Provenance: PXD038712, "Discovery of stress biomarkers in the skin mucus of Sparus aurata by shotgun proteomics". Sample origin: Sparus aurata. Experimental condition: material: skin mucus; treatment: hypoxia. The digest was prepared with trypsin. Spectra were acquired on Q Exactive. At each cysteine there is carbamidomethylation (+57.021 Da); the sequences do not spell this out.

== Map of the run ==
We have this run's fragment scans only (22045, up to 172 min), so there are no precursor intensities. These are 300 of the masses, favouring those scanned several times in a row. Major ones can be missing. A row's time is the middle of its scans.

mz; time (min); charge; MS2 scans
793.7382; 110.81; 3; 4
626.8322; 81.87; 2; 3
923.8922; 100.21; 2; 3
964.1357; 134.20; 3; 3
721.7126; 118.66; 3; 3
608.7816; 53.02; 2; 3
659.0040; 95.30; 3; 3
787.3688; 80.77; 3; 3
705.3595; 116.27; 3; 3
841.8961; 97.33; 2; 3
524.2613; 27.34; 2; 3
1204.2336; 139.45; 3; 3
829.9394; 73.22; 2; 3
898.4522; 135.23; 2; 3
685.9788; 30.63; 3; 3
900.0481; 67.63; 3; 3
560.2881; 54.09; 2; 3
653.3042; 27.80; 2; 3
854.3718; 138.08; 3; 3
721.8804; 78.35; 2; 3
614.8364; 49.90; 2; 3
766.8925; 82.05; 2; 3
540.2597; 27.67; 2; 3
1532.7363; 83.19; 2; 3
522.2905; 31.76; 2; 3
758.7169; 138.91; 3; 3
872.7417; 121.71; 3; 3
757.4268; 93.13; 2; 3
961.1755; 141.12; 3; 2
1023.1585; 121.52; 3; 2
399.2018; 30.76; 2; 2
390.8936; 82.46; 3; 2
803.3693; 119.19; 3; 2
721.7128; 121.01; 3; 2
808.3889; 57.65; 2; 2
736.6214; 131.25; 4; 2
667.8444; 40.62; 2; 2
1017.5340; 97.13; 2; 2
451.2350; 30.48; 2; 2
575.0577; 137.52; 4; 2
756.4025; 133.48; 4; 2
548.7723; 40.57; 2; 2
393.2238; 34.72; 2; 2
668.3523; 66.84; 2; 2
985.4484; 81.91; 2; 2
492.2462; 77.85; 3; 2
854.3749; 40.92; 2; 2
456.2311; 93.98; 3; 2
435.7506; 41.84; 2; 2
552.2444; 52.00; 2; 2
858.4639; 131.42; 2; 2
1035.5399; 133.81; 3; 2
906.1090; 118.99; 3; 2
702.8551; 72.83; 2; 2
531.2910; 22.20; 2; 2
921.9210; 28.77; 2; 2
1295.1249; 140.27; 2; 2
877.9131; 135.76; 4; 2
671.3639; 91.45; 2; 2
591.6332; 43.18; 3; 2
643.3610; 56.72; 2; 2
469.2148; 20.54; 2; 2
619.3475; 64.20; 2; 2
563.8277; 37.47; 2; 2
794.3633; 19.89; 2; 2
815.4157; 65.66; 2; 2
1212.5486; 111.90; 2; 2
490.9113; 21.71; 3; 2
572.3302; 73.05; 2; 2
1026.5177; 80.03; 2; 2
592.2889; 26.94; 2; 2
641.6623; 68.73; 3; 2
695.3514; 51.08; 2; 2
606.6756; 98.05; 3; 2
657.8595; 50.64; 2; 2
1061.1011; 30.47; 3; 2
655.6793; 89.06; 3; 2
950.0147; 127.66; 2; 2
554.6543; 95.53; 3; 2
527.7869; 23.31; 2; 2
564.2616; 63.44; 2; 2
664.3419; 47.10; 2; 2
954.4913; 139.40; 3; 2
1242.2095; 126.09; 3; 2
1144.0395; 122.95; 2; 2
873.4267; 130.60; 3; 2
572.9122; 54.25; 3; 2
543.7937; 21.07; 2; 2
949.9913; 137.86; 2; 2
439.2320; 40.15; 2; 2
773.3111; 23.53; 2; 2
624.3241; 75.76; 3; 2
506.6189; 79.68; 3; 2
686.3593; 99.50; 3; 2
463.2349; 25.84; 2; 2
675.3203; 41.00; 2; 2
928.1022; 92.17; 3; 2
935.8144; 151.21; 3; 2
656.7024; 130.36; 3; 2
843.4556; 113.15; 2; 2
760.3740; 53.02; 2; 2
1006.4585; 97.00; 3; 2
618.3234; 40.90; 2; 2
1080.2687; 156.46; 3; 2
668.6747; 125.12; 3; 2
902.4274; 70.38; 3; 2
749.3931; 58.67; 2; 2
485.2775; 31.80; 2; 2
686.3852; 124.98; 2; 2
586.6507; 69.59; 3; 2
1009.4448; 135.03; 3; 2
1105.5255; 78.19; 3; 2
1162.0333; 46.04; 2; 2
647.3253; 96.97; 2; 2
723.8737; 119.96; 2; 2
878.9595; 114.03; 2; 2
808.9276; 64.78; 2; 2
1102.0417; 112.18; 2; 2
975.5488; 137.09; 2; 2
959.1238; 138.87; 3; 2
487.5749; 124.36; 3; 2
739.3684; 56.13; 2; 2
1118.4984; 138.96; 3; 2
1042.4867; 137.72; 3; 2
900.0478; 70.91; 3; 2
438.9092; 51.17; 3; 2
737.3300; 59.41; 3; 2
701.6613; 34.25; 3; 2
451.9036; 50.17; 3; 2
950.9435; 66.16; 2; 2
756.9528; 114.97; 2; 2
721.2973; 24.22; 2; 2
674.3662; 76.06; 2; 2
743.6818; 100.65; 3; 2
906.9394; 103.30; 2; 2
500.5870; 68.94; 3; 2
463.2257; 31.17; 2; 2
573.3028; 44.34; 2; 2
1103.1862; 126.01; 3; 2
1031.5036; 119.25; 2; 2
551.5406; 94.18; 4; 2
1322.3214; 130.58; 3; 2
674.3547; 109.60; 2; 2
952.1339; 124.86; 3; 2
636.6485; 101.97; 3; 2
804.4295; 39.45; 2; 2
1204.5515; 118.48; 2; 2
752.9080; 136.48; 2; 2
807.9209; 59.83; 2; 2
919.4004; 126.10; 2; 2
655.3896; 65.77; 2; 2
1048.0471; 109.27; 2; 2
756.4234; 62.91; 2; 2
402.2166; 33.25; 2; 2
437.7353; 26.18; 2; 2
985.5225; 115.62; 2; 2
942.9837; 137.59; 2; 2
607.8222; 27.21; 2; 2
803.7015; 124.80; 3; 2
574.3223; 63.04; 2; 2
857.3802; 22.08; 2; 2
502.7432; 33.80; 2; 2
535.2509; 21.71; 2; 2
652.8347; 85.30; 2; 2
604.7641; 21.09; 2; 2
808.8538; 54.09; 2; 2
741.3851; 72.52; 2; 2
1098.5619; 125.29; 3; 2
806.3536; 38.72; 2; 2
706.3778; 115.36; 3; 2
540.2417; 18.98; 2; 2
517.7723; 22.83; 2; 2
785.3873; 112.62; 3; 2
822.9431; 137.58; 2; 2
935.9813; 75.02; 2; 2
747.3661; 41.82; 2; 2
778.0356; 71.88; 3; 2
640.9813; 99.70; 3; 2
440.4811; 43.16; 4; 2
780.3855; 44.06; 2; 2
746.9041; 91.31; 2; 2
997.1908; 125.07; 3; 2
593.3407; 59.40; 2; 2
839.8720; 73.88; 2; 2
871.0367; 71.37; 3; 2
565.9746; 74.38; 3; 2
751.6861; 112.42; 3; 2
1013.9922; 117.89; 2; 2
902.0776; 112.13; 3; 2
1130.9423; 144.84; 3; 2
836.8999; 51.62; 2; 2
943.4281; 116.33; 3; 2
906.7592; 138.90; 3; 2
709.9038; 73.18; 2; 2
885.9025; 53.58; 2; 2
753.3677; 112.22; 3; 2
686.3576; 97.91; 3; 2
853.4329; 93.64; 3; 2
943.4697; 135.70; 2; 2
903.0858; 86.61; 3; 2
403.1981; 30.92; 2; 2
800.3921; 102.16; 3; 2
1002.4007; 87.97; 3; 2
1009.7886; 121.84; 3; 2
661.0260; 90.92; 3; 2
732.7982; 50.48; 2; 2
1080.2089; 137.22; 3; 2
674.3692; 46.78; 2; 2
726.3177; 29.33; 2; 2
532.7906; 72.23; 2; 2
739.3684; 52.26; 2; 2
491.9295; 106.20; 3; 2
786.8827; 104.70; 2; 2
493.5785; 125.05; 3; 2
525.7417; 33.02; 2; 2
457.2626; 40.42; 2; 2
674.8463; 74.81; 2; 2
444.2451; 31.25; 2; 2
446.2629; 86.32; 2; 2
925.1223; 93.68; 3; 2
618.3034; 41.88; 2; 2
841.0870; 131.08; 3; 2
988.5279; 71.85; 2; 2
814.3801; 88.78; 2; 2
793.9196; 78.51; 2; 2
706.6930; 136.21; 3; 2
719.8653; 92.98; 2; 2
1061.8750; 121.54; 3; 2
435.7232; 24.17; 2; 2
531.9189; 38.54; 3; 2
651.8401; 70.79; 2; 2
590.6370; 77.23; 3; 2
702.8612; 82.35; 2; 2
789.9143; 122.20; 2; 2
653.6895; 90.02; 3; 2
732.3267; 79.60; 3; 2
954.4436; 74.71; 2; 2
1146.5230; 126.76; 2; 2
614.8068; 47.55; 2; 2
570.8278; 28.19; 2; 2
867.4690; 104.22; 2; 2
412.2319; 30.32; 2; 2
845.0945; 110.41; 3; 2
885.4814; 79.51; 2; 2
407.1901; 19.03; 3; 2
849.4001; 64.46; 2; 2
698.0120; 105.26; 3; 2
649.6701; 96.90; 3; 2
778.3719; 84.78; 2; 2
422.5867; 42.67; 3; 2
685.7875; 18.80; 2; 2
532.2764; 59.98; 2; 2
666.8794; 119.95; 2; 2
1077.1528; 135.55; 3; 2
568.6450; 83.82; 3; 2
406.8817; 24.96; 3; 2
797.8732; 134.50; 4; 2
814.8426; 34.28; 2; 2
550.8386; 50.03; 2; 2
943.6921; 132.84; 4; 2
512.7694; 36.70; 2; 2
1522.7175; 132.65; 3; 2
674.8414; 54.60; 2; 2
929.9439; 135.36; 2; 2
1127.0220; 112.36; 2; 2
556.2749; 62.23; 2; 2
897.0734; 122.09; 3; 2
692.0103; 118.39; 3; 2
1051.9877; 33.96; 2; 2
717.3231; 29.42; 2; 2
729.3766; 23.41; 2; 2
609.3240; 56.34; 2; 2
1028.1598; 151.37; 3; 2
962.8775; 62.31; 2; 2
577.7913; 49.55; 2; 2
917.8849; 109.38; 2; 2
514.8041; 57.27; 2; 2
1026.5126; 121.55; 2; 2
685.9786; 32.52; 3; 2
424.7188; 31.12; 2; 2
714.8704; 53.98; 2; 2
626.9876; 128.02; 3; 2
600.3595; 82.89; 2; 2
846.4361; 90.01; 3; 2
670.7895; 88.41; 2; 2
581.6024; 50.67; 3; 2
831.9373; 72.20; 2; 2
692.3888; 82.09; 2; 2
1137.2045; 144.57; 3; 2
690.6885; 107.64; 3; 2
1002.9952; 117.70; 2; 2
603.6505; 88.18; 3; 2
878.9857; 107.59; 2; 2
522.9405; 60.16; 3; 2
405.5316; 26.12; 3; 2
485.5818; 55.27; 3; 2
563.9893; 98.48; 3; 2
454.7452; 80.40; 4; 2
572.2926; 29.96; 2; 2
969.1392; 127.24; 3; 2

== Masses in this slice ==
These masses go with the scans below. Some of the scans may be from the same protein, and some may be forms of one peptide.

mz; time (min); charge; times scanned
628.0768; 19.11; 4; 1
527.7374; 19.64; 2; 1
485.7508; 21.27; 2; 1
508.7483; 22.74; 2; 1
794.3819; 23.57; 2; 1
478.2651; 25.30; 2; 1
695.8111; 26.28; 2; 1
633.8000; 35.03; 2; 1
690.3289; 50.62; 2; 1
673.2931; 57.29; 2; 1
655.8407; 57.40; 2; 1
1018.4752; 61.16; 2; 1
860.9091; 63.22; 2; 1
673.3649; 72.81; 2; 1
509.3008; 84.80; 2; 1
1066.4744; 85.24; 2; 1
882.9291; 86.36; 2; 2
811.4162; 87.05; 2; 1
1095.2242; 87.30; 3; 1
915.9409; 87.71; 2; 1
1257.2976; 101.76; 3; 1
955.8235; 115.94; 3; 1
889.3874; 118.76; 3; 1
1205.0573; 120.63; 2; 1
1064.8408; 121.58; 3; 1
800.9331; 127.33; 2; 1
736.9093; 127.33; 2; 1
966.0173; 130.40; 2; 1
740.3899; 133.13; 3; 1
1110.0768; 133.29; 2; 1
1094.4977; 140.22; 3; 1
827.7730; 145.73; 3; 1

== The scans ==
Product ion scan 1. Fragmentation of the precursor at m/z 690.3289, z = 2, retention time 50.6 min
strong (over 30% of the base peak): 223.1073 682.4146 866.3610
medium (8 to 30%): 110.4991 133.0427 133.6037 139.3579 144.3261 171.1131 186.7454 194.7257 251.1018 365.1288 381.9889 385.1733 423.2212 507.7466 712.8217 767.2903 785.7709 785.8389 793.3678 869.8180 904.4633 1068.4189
Ranked matches:
  SYTGECPPVELK (prob. 0.60)
From: Hyaluronidase (HYAL1, A0A671WAY3), if the peptide is right
Fragment annotation: 682.4146 y6, 223.1073 a2, 251.1018 b2, 133.0427 imm. C(cam), 423.2212 int PPVE

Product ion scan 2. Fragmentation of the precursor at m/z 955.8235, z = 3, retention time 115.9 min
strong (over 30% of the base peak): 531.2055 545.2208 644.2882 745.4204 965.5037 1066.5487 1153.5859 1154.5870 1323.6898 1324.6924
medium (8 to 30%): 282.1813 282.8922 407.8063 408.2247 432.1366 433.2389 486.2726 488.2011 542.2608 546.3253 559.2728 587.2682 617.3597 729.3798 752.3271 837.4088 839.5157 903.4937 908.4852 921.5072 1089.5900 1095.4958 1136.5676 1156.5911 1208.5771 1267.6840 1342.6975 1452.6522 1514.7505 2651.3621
Ranked matches:
  VLGPGPAESIPAPSSPTVLEEDSVQFNK (prob. 0.60)
From: RAB GTPase activating protein 1 like (RABGAP1L, A0A671V5M0), if the peptide is right
Fragment annotation: 921.5072 b10, 1095.4958 y9, 1089.5900 b12, 903.4937 b10-H2O, 1342.6975 b15-H2O, 408.2247 y3, 1208.5771 y10, 837.4088 y7

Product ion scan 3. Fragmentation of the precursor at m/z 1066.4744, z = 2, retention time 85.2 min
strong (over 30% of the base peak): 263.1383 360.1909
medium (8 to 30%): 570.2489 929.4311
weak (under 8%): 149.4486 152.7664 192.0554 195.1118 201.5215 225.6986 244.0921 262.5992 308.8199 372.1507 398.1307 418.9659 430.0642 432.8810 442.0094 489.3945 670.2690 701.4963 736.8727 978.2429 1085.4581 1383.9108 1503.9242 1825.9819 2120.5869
Ranked matches:
  GNGDAVSSPTDTTPTQENPPF (prob. 0.60)
From: Tpd52 like 2b (TPD52L2, A0A671Z1E7), if the peptide is right
Fragment annotation: 360.1909 y3, 263.1383 y2, 929.4311 y8, 570.2489 int PTQEN, 398.1307 b5-NH3, 1085.4581 b12-NH3, 670.2690 b8-H2O, 244.0921 int EN, 372.1507 int QEN, 195.1118 int PP

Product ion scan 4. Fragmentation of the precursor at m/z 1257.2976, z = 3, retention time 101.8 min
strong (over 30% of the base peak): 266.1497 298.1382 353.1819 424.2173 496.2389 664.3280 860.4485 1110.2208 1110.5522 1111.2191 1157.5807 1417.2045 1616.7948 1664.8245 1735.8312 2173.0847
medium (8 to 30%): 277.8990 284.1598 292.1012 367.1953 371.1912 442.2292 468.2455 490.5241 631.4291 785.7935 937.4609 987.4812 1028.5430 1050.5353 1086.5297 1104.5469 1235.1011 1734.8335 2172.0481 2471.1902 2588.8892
Ranked matches:
  SPVSAPPTAEPAPVPAEPTPAAPEENRPFSWASVTSK (prob. 0.60)
From: GTPase activating protein (SH3 domain) binding protein 1 (G3BP1, A0A671US19), if the peptide is right
Fragment annotation: 496.2389 int PPTAE, 424.2173 b5-H2O, 266.1497 b3-H2O, 1417.2045 y27^2, 1664.8245 y32^2, 353.1819 b4-H2O, 298.1382 int AEP, 1735.8312 y15+i, 1616.7948 b32-NH3^2, 442.2292 b5, 1235.1011 y23^2, 937.4609 b10, 1086.5297 y20^2, 2172.0481 y20, 1734.8335 y15, 987.4812 y18^2, 284.1598 b3, 367.1953 int APPT, 371.1912 b4

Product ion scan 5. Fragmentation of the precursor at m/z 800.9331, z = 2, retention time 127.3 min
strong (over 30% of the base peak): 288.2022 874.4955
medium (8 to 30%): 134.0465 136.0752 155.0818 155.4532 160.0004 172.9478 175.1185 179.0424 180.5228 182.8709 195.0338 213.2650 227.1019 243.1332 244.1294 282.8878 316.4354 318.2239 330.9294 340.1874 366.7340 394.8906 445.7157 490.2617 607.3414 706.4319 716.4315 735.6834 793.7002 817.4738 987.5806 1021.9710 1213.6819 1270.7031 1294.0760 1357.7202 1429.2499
Ranked matches:
  SGVSGPELGTILSDLR (prob. 0.99)
From: Si:ch211-243g18.2 (si:ch211-243g18.2, A0A671XZM5)
Fragment annotation: 874.4955 y8, 288.2022 y2, 987.5806 y9, 817.4738 y7, 1213.6819 y11, 1357.7202 y13, 1270.7031 y12, 607.3414 y11^2, 244.1294 b3, 490.2617 y4, 716.4315 y6, 175.1185 y1, 340.1874 int PEL, 227.1019 int PE, 155.0818 int GP, 243.1332 int EL

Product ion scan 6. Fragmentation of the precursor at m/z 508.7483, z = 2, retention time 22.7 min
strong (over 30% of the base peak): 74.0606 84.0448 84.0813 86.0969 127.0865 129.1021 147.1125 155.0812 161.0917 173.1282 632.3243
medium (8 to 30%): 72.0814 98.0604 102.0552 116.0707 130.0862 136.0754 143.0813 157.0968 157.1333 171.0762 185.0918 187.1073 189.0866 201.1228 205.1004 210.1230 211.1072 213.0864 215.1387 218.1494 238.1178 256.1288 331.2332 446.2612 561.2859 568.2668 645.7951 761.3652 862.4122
Ranked matches:
  GPTEADDLAK (prob. 0.99)
From: Glucose-6-phosphate 1-dehydrogenase (G6PD, A0A671W2T6)
Fragment annotation: 86.0969 imm. L/I, 127.0865 a2, 74.0606 imm. T, 129.1021 y1-H2O, 155.0812 b2, 84.0813 imm. K-NH3, 147.1125 y1, 632.3243 y6, 84.0448 imm. E-H2O, 218.1494 y2, 130.0862 y1-NH3, 862.4122 y8, 761.3652 y7, 201.1228 y2-NH3, 102.0552 imm. E, 331.2332 y3, 561.2859 y5, 256.1288 b3, 446.2612 y4, 238.1178 b3-H2O

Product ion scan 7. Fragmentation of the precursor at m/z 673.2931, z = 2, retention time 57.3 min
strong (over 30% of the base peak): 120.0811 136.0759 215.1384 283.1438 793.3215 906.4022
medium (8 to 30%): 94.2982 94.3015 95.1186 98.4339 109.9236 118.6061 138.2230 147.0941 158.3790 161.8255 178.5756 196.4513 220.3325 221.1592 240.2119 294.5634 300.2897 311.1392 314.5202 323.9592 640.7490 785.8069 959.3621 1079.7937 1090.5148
Ranked matches:
  YFEIEEEDGSK (prob. 0.90)
From: Oxygen-dependent coproporphyrinogen-III oxidase, mitochondrial (CPOX, A0A671YYS3)
Fragment annotation: 136.0759 imm. Y, 283.1438 a2, 120.0811 imm. F, 906.4022 y8, 793.3215 y7, 311.1392 b2

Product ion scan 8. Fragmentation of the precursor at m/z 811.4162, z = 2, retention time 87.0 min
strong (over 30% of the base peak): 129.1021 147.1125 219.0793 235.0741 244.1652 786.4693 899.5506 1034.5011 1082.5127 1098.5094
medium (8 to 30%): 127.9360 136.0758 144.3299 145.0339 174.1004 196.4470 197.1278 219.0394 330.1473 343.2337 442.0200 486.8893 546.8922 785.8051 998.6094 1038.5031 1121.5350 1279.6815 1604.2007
Ranked matches:
  GTSPGCYLSGSLVVPK (prob. 0.90)
From: Tripeptidyl-peptidase 2 (TPP2, A0A671TKE1)
Fragment annotation: 244.1652 y2, 129.1021 y1-H2O, 147.1125 y1, 786.4693 y8, 899.5506 y9, 343.2337 y3, 136.0758 imm. Y

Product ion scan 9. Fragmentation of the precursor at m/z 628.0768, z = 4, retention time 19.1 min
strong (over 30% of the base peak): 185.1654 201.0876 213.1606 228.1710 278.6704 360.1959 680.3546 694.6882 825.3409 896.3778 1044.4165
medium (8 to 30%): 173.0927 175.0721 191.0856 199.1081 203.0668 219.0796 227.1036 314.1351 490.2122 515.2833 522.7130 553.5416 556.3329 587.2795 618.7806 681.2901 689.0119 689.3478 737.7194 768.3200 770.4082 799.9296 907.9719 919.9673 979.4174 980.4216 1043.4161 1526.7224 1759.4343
Ranked matches:
  AEVKPESQTTTQRPQR(+0.98)DQRPR (prob. 0.40)
From: GTPase activating protein (SH3 domain) binding protein 1 (G3BP1, A0A671US19), if the peptide is right
Fragment annotation: 278.6704 y4^2, 694.6882 b18^3, 201.0876 b2, 173.0927 a2, 556.3329 y4, 314.1351 int PES, 919.9673 b16^2, 770.4082 y12^2

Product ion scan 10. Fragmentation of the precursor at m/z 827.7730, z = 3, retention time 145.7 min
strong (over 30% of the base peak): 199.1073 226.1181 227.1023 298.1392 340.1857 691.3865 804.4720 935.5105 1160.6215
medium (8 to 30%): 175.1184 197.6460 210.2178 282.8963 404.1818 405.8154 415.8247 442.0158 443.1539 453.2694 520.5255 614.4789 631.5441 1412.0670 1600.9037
Ranked matches:
  ELPELILDTPEAPQMLGQFIAR (prob. 0.90)
From: Programmed cell death protein 4 (pdcd4a, A0A671X7B3)
Fragment annotation: 935.5105 y8, 804.4720 y7, 691.3865 y6, 227.1023 int PE, 1160.6215 y10, 340.1857 b3, 226.1181 int PQ, 199.1073 int TP, 298.1392 int PEA, 175.1184 y1, 453.2694 int LPEL

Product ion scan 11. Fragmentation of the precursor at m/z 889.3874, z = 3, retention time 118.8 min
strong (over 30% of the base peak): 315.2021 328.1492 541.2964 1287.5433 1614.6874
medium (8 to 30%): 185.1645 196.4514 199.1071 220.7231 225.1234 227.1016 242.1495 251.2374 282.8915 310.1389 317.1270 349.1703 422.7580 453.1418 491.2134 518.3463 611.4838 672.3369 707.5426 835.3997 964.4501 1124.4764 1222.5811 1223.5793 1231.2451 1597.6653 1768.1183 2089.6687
Ranked matches:
  VLYCGVCSLPTEYCEYMPEPAK (prob. 0.90)
From: Density-regulated protein (DENR, A0A671UNI0)
Fragment annotation: 315.2021 y3, 541.2964 y5, 1287.5433 y10, 1614.6874 y13, 328.1492 int PTE, 1124.4764 y9, 672.3369 y6, 835.3997 y7, 317.1270 int CGV, 310.1389 int PTE-H2O, 964.4501 y8, 185.1645 a2, 1597.6653 y13-NH3, 199.1071 int PT, 491.2134 int PTEY, 227.1016 int PE, 453.1418 int EYC

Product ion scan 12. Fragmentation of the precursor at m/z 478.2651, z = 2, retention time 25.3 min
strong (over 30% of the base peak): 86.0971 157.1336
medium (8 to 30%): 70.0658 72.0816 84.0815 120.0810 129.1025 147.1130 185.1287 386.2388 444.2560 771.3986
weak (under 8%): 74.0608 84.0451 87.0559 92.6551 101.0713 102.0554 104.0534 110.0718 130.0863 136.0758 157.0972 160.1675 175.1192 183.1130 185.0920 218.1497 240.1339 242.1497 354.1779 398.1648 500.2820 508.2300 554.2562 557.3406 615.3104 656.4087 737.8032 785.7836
Ranked matches:
  AIGVDNPAAK (prob. 0.99)
From: T-complex protein 1 subunit beta (CCT2, A0A671W8P1)
Fragment annotation: 86.0971 imm. L/I, 157.1336 a2, 129.1025 y1-H2O, 70.0658 imm. P, 386.2388 y4, 771.3986 y8, 84.0815 imm. K-NH3, 185.1287 b2, 72.0816 imm. V, 147.1130 y1, 130.0863 y1-NH3, 500.2820 y5, 615.3104 y6, 218.1497 y2, 157.0972 int GV, 354.1779 int NPAA, 87.0559 imm. N, 240.1339 int PAA, 242.1497 b3, 398.1648 int DNPA

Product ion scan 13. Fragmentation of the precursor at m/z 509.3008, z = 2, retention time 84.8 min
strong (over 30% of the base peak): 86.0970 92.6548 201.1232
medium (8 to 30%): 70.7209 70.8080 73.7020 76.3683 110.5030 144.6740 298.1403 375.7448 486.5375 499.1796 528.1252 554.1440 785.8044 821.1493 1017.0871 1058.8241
Ranked matches: none found

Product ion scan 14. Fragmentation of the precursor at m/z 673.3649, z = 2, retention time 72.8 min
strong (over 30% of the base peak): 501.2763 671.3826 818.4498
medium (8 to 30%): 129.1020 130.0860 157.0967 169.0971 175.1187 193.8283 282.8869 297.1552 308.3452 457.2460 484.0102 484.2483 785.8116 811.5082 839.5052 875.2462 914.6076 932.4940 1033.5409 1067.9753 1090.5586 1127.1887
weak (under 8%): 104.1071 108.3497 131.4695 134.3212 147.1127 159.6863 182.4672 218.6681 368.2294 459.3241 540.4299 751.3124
Ranked matches:
  VGVGTNFGLPQTR (prob. 0.99)
From: Neurobeachin (LRBA, A0A671U652)
Fragment annotation: 501.2763 y4, 671.3826 y6, 818.4498 y7, 1090.5586 y10, 932.4940 y8, 1033.5409 y9, 129.1020 a2, 484.2483 y4-NH3, 175.1187 y1, 157.0967 b2

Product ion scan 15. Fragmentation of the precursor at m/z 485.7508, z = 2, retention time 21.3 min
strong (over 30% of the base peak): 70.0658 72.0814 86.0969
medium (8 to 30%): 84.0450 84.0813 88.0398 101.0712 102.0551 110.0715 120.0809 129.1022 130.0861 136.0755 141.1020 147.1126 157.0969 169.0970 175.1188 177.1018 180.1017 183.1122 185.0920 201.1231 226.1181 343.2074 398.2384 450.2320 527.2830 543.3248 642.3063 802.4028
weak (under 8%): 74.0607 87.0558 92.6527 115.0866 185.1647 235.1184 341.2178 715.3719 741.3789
Ranked matches:
  APSGDSLPAR (prob. 0.99)
From: AP-1 complex subunit gamma (AP1G2, A0A671XF13)
Fragment annotation: 70.0658 imm. P, 86.0969 imm. L/I, 141.1020 a2, 201.1231 int SL, 802.4028 y8, 450.2320 y9^2, 169.0970 b2, 175.1188 y1, 543.3248 y5, 157.0969 int PS-CO, 183.1122 int SL-H2O, 185.0920 int PS, 343.2074 y3, 88.0398 imm. D, 715.3719 y7

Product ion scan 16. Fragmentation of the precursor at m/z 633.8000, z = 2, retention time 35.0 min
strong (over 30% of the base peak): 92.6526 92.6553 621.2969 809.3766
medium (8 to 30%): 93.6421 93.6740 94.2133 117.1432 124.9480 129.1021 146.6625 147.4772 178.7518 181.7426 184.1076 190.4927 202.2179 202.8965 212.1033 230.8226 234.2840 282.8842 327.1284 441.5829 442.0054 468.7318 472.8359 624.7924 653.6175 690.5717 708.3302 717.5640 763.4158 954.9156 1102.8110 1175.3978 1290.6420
Ranked matches:
  QTDITSPYEGR (prob. 0.90)
From: Ig-like domain-containing protein (LOC115579705, A0A671WZ22)
Fragment annotation: 809.3766 y7, 621.2969 y5, 624.7924 precursor-H2O^2, 708.3302 y6, 327.1284 b3-H2O, 212.1033 b2-H2O

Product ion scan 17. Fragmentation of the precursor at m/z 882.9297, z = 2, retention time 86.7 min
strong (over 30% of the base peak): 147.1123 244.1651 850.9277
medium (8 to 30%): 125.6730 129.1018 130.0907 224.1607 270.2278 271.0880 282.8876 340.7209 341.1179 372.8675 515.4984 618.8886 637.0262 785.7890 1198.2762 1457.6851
Ranked matches: unassigned

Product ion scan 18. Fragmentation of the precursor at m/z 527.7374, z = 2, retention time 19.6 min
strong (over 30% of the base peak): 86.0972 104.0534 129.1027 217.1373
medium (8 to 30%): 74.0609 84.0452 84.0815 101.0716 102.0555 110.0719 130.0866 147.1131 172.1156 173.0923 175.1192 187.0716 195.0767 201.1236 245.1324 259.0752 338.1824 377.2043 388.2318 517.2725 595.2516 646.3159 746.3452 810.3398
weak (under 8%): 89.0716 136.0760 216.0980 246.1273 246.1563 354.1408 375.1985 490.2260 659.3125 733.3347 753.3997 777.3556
Ranked matches:
  MLSQSDM(+15.99)AR (prob. 0.95)
From: Programmed cell death protein 4 (pdcd4a, A0A671X7B3)
Fragment annotation: 86.0972 imm. L/I, 217.1373 a2, 104.0534 imm. M, 746.3452 y7-CH4SO, 175.1192 y1, 84.0452 imm. Q-NH3, 201.1236 int LS, 810.3398 y7, 245.1324 b2, 595.2516 y5, 101.0716 imm. Q, 246.1563 y2, 216.0980 int SQ, 659.3125 y6-CH4SO

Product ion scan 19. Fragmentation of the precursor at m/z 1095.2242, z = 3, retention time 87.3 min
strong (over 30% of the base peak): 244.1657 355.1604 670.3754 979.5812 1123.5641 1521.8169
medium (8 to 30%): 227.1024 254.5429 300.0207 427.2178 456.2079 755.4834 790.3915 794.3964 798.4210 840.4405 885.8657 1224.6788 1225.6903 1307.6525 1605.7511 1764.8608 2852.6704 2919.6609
Ranked matches:
  ESIKPTPSPADPSPEQTPAETGSPVIPDLTPK (prob. 0.90)
From: Protein FAM83H-like (fam83ha, A0A671XJY7)
Fragment annotation: 670.3754 y6, 1521.8169 y15, 1123.5641 b11, 979.5812 y9, 244.1657 y2, 355.1604 int PEQ, 1225.6903 y12+i, 1307.6525 b13, 456.2079 int PEQT, 427.2178 int PDLT, 1224.6788 y12, 840.4405 b8, 227.1024 int PE

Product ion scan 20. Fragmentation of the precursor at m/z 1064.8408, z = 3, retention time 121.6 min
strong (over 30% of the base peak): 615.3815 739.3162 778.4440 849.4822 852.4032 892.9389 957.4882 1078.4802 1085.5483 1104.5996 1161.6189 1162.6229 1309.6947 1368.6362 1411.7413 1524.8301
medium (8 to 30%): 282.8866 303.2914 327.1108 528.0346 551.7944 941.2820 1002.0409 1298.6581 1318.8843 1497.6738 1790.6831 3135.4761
Ranked matches:
  MNNHELLGQSMIESGNEFGPGTAYGNALIK (prob. 0.90)
From: Endophilin-B1 (SH3GLB1, A0A671UJG0)
Fragment annotation: 1104.5996 y11, 1162.6229 y12+i, 1161.6189 y12, 778.4440 y7, 852.4032 b7, 615.3815 y6, 739.3162 b6, 849.4822 y8, 1368.6362 b12, 1497.6738 b13

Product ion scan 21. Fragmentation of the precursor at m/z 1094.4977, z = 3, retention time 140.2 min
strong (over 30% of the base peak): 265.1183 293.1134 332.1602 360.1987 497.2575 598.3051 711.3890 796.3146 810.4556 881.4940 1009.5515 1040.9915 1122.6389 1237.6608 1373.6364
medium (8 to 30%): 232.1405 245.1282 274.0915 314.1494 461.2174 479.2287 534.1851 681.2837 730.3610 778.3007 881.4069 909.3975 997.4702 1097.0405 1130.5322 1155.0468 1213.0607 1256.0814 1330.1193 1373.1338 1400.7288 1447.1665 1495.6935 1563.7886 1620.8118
Ranked matches:
  YEPFSFSDDIGSN(+0.98)NSGYYDLQAVLTHQGR (prob. 0.60)
  YEPFSFSDDIGSNN(+0.98)SGYYDLQAVLTHQGR (prob. 0.30)
From: Ubiquitin carboxyl-terminal hydrolase (USP14, A0A671Y160)
Fragment annotation for the leading candidate: 711.3890 y6, 598.3051 y5, 881.4940 y8, 265.1183 a2, 497.2575 y4, 1009.5515 y9, 810.4556 y7, 332.1602 int PFS, 293.1134 b2, 1122.6389 y10, 1237.6608 y11, 360.1987 y3, 1373.6364 y25^2+i, 1040.9915 y19^2, 1400.7288 y12, 245.1282 int PF, 314.1494 int PFS-H2O, 232.1405 y2, 1620.8118 y14, 681.2837 int PFSFSD, 1373.1338 y25^2, 1256.0814 y23^2, 479.2287 int PFSF, 1563.7886 y13, 1155.0468 y21^2

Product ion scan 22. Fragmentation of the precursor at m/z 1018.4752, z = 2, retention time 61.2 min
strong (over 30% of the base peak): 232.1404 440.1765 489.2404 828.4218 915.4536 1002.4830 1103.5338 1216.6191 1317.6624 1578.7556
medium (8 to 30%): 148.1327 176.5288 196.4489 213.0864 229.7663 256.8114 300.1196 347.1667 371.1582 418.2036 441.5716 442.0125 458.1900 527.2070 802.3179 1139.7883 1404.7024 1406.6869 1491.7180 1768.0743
Ranked matches:
  SPDSASSSTITSSPLEAADGR (prob. 0.99)
From: Neurobeachin (LRBA, A0A671U652)
Fragment annotation: 1103.5338 y11, 828.4218 y8, 1578.7556 y16, 232.1404 y2, 1002.4830 y10, 440.1765 b5-H2O, 915.4536 y9, 1216.6191 y12, 1317.6624 y13, 489.2404 y5, 1491.7180 y15, 1404.7024 y14, 300.1196 b3, 347.1667 y3, 213.0864 int PD, 458.1900 b5, 527.2070 b6-H2O, 802.3179 b9-H2O, 371.1582 int PDSA, 418.2036 y4

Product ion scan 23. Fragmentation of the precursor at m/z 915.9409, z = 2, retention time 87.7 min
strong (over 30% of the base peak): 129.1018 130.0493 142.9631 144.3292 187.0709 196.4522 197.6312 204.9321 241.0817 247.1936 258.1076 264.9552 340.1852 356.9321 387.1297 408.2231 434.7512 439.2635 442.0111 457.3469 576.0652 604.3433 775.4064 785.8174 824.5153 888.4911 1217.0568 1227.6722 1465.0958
Ranked matches:
  GEEQCPELIGNPVNKF (prob. 0.90)
From: Glutamate--cysteine ligase (GCLC, A0A671YMF6)
Fragment annotation: 604.3433 y5, 1227.6722 y11, 775.4064 y7, 187.0709 b2, 439.2635 int PVNK, 408.2231 y3, 888.4911 y8, 340.1852 int PEL, 387.1297 int CPE

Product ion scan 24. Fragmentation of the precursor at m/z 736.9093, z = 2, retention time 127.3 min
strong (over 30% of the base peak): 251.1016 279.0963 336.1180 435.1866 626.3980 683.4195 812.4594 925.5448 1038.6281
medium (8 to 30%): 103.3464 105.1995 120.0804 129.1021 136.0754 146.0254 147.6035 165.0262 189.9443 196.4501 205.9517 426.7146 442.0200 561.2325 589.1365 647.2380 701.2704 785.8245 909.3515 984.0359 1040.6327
Ranked matches:
  DYGVLLEGPGIALR (prob. 0.99)
From: Thioredoxin-dependent peroxide reductase, mitochondrial (PRDX3, A0A671XM95)
Fragment annotation: 683.4195 y7, 812.4594 y8, 1038.6281 y10, 925.5448 y9, 336.1180 b3, 279.0963 b2, 251.1016 a2, 626.3980 y6, 435.1866 b4, 136.0754 imm. Y

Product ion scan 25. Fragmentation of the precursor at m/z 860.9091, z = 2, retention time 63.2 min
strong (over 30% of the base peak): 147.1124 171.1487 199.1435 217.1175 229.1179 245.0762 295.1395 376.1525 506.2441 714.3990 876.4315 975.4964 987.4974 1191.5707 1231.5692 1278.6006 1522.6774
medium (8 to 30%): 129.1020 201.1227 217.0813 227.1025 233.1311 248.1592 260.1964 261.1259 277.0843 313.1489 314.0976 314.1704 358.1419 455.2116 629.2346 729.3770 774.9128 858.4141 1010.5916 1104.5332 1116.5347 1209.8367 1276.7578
Ranked matches:
  VVDESSEVEQIEETK (prob. 0.99)
From: Si:ch211-243g18.2 (si:ch211-243g18.2, A0A671XZM5)
Fragment annotation: 171.1487 a2, 199.1435 b2, 1191.5707 y10, 975.4964 y8, 506.2441 y4, 1278.6006 y11, 1522.6774 y13, 876.4315 y7, 147.1124 y1, 245.0762 int DE, 217.0813 int ES, 129.1020 y1-H2O, 314.1704 b3, 1104.5332 y9, 248.1592 y2, 729.3770 y6-H2O, 858.4141 y7-H2O
Probable co-eluting peptide: VEM(+15.99)IDEGSEPEEVIK (2+, m/z 860.40): 229.1179 b2, 260.1964 y2, 376.1525 b3, 714.3990 y6, 987.4974 y9, 1116.5347 y10, 1231.5692 y11

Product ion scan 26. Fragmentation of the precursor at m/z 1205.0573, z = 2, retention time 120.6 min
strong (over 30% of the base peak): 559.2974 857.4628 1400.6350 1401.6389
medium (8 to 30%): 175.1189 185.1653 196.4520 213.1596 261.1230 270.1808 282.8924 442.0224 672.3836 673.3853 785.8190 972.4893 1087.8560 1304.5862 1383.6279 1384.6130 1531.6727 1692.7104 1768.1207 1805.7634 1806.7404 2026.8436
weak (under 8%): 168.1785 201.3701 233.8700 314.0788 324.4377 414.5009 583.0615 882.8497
Ranked matches: unknown

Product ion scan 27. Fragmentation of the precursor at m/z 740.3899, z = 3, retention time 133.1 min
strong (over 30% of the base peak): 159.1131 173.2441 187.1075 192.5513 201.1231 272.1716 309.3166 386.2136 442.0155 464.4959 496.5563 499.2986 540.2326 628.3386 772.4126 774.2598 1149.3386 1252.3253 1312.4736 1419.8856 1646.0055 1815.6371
Ranked matches:
  SVVIEISNITNNYCLLNPR (prob. 0.90)
From: DELTA-sagatoxin-Srs1a-like (apnl, A0A671XUX8)
Fragment annotation: 772.4126 y6, 187.1075 b2, 272.1716 y2, 386.2136 y3, 499.2986 y4, 159.1131 a2

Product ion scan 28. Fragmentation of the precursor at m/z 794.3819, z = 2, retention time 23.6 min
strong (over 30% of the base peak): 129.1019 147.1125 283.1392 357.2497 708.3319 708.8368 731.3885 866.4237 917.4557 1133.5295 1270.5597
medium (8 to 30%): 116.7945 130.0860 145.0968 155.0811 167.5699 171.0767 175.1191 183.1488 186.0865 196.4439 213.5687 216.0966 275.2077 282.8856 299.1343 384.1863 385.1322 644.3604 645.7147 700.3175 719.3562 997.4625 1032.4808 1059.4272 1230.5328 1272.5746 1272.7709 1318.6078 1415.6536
Ranked matches:
  TAPGQTN(+0.98)GESTGEPIK (prob. 0.99)
From: AP-1 complex subunit gamma (AP1G2, A0A671XF13)
Fragment annotation: 708.3319 y14^2, 357.2497 y3, 917.4557 y9, 147.1125 y1, 283.1392 int PGQ, 731.3885 y7, 1133.5295 y11, 129.1019 y1-H2O, 1032.4808 y10, 145.0968 a2, 1318.6078 y13, 130.0860 y1-NH3, 644.3604 y6, 384.1863 int PGQT, 1415.6536 y14, 155.0811 b2-H2O, 186.0865 int GQ

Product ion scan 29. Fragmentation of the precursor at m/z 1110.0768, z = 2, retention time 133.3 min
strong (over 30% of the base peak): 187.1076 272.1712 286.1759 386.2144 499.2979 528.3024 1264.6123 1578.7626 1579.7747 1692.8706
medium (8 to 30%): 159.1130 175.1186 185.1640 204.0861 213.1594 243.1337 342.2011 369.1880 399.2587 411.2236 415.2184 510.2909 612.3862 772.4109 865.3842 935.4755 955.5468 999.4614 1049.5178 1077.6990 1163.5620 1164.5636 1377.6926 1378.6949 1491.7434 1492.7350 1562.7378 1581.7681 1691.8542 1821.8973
Same neutral mass as scan 27, in a different charge state and at about the same time. Recurring here: that scan's b2, y2, y3, y4 and y6.
Ranked matches:
  SVVIEISNITNNYCLLNPR (prob. 0.99)
From: DELTA-sagatoxin-Srs1a-like (apnl, A0A671XUX8)
Fragment annotation: 272.1712 y2, 1264.6123 y10, 1579.7747 y13+i, 286.1759 b3, 1578.7626 y13, 386.2144 y3, 528.3024 b5, 187.1076 b2, 499.2979 y4, 1492.7350 y12+i, 1491.7434 y12, 935.4755 y7, 175.1186 y1, 510.2909 b5-H2O, 1049.5178 y8, 772.4109 y6, 243.1337 int IE, 1164.5636 y9+i, 399.2587 b4, 1163.5620 y9, 159.1130 a2, 955.5468 b9, 1378.6949 y11+i, 213.1594 int VI, 1377.6926 y11, 342.2011 int VIE, 1691.8542 y14, 369.1880 y3-NH3, 612.3862 y5, 185.1640 int VI-CO

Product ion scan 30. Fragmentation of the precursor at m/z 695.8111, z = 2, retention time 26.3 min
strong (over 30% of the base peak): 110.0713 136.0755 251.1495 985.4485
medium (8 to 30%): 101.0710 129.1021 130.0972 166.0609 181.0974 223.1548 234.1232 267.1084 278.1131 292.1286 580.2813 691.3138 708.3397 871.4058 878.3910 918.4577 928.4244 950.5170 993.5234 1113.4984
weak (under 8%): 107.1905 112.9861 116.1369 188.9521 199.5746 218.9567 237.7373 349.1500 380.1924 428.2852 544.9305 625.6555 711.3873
Ranked matches:
  GGYQGGYQGGYQR (prob. 0.99)
From: Eukaryotic translation initiation factor 3 subunit C (EIF3C, A0A671YKL5)
Fragment annotation: 136.0755 imm. Y, 985.4485 y9, 580.2813 y5, 708.3397 y6, 278.1131 b3, 928.4244 y8, 292.1286 int YQ, 101.0710 imm. Q, 871.4058 y7, 1113.4984 y10, 691.3138 y6-NH3, 349.1500 int GYQ

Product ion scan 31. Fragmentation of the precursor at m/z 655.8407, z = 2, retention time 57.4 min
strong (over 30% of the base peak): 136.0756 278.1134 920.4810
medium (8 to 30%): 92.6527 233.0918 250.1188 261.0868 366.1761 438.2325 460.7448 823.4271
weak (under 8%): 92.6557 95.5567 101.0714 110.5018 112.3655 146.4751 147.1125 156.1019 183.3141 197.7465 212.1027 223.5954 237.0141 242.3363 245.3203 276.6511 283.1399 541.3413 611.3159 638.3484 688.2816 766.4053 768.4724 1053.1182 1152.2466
Ranked matches:
  YNIPGGATVQYK (prob. 0.99)
From: peptidylprolyl isomerase (FKBP4, A0A671VQE1)
Fragment annotation: 278.1134 b2, 136.0756 imm. Y, 920.4810 y9, 460.7448 y9^2, 261.0868 b2-NH3, 250.1188 a2, 823.4271 y8, 438.2325 y3, 766.4053 y7, 638.3484 y5, 283.1399 int PGGA, 147.1125 y1, 212.1027 int PGG, 101.0714 imm. Q

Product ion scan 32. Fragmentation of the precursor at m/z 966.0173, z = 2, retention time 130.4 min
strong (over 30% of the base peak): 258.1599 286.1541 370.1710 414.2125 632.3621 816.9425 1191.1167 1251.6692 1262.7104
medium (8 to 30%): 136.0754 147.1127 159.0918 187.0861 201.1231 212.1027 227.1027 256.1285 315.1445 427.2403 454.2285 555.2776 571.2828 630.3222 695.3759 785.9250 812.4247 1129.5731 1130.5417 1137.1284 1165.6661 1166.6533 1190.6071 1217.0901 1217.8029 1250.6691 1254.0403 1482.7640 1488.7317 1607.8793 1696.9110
Ranked matches:
  DLAPGTNPPFLLYNGTLK (prob. 0.90)
From: Chloride intracellular channel protein (clic2, A0A671WJF2)
Fragment annotation: 1262.7104 y11, 370.1710 int PGTN, 1165.6661 y10, 454.2285 b5, 555.2776 b6, 136.0754 imm. Y, 695.3759 y6, 256.1285 int PGT, 201.1231 a2, 147.1127 y1

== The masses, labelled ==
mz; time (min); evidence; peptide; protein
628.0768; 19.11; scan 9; AEVKPESQTTTQRPQR(+0.98)DQRPR (only a guess); G3BP1, if the peptide is right
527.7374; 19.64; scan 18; MLSQSDM(+15.99)AR; pdcd4a
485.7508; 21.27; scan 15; APSGDSLPAR; AP1G2
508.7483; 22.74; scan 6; GPTEADDLAK; G6PD
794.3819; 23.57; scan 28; TAPGQTN(+0.98)GESTGEPIK; AP1G2
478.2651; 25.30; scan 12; AIGVDNPAAK; CCT2
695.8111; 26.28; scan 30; GGYQGGYQGGYQR; EIF3C
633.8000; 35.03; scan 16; QTDITSPYEGR; Ig-like domain-containing protein (A0A671WZ22)
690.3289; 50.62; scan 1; SYTGECPPVELK (uncertain); HYAL1, if the peptide is right
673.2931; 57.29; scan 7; YFEIEEEDGSK; CPOX
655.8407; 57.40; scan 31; YNIPGGATVQYK; FKBP4
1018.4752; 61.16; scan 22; SPDSASSSTITSSPLEAADGR; LRBA
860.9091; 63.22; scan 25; VVDESSEVEQIEETK; si:ch211-243g18.2
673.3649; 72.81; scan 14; VGVGTNFGLPQTR; LRBA
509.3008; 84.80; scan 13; unassigned; -
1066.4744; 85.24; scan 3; GNGDAVSSPTDTTPTQENPPF (uncertain); TPD52L2, if the peptide is right
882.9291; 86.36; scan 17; unassigned; -
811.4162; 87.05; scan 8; GTSPGCYLSGSLVVPK; TPP2
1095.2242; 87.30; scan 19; ESIKPTPSPADPSPEQTPAETGSPVIPDLTPK; fam83ha
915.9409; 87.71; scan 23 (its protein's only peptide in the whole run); GEEQCPELIGNPVNKF; GCLC (rests on one peptide)
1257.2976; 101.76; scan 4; SPVSAPPTAEPAPVPAEPTPAAPEENRPFSWASVTSK (uncertain); G3BP1, if the peptide is right
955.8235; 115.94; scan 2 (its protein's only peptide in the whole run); VLGPGPAESIPAPSSPTVLEEDSVQFNK (uncertain); RABGAP1L, if the peptide is right (rests on one peptide)
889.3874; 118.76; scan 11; VLYCGVCSLPTEYCEYMPEPAK; DENR
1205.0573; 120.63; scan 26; unassigned; -
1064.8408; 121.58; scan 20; MNNHELLGQSMIESGNEFGPGTAYGNALIK; SH3GLB1
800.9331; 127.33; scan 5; SGVSGPELGTILSDLR; si:ch211-243g18.2
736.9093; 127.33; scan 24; DYGVLLEGPGIALR; PRDX3
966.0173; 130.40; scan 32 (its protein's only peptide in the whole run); DLAPGTNPPFLLYNGTLK; clic2 (rests on one peptide)
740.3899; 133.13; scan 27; SVVIEISNITNNYCLLNPR; apnl
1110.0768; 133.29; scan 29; SVVIEISNITNNYCLLNPR; apnl
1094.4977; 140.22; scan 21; YEPFSFSDDIGSN(+0.98)NSGYYDLQAVLTHQGR (site uncertain); USP14
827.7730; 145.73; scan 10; ELPELILDTPEAPQMLGQFIAR; pdcd4a

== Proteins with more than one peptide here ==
- Scans 5 and 25: 2 peptides of Si:ch211-243g18.2 (si:ch211-243g18.2, A0A671XZM5). These scans cover residues 230-245 and 414-428 of its 429 residues.
- Scans 10 and 18: 2 peptides of Programmed cell death protein 4 (pdcd4a, A0A671X7B3). These scans cover residues 232-240 and 248-269 of its 468 residues.
- Scans 14 and 22: 2 peptides of Neurobeachin (LRBA, A0A671U652). These scans cover residues 989-1009 and 2174-2186 of its 2863 residues.
- Scans 15 and 28: 2 peptides of AP-1 complex subunit gamma (AP1G2, A0A671XF13). These scans cover residues 595-610 and 741-750 of its 801 residues.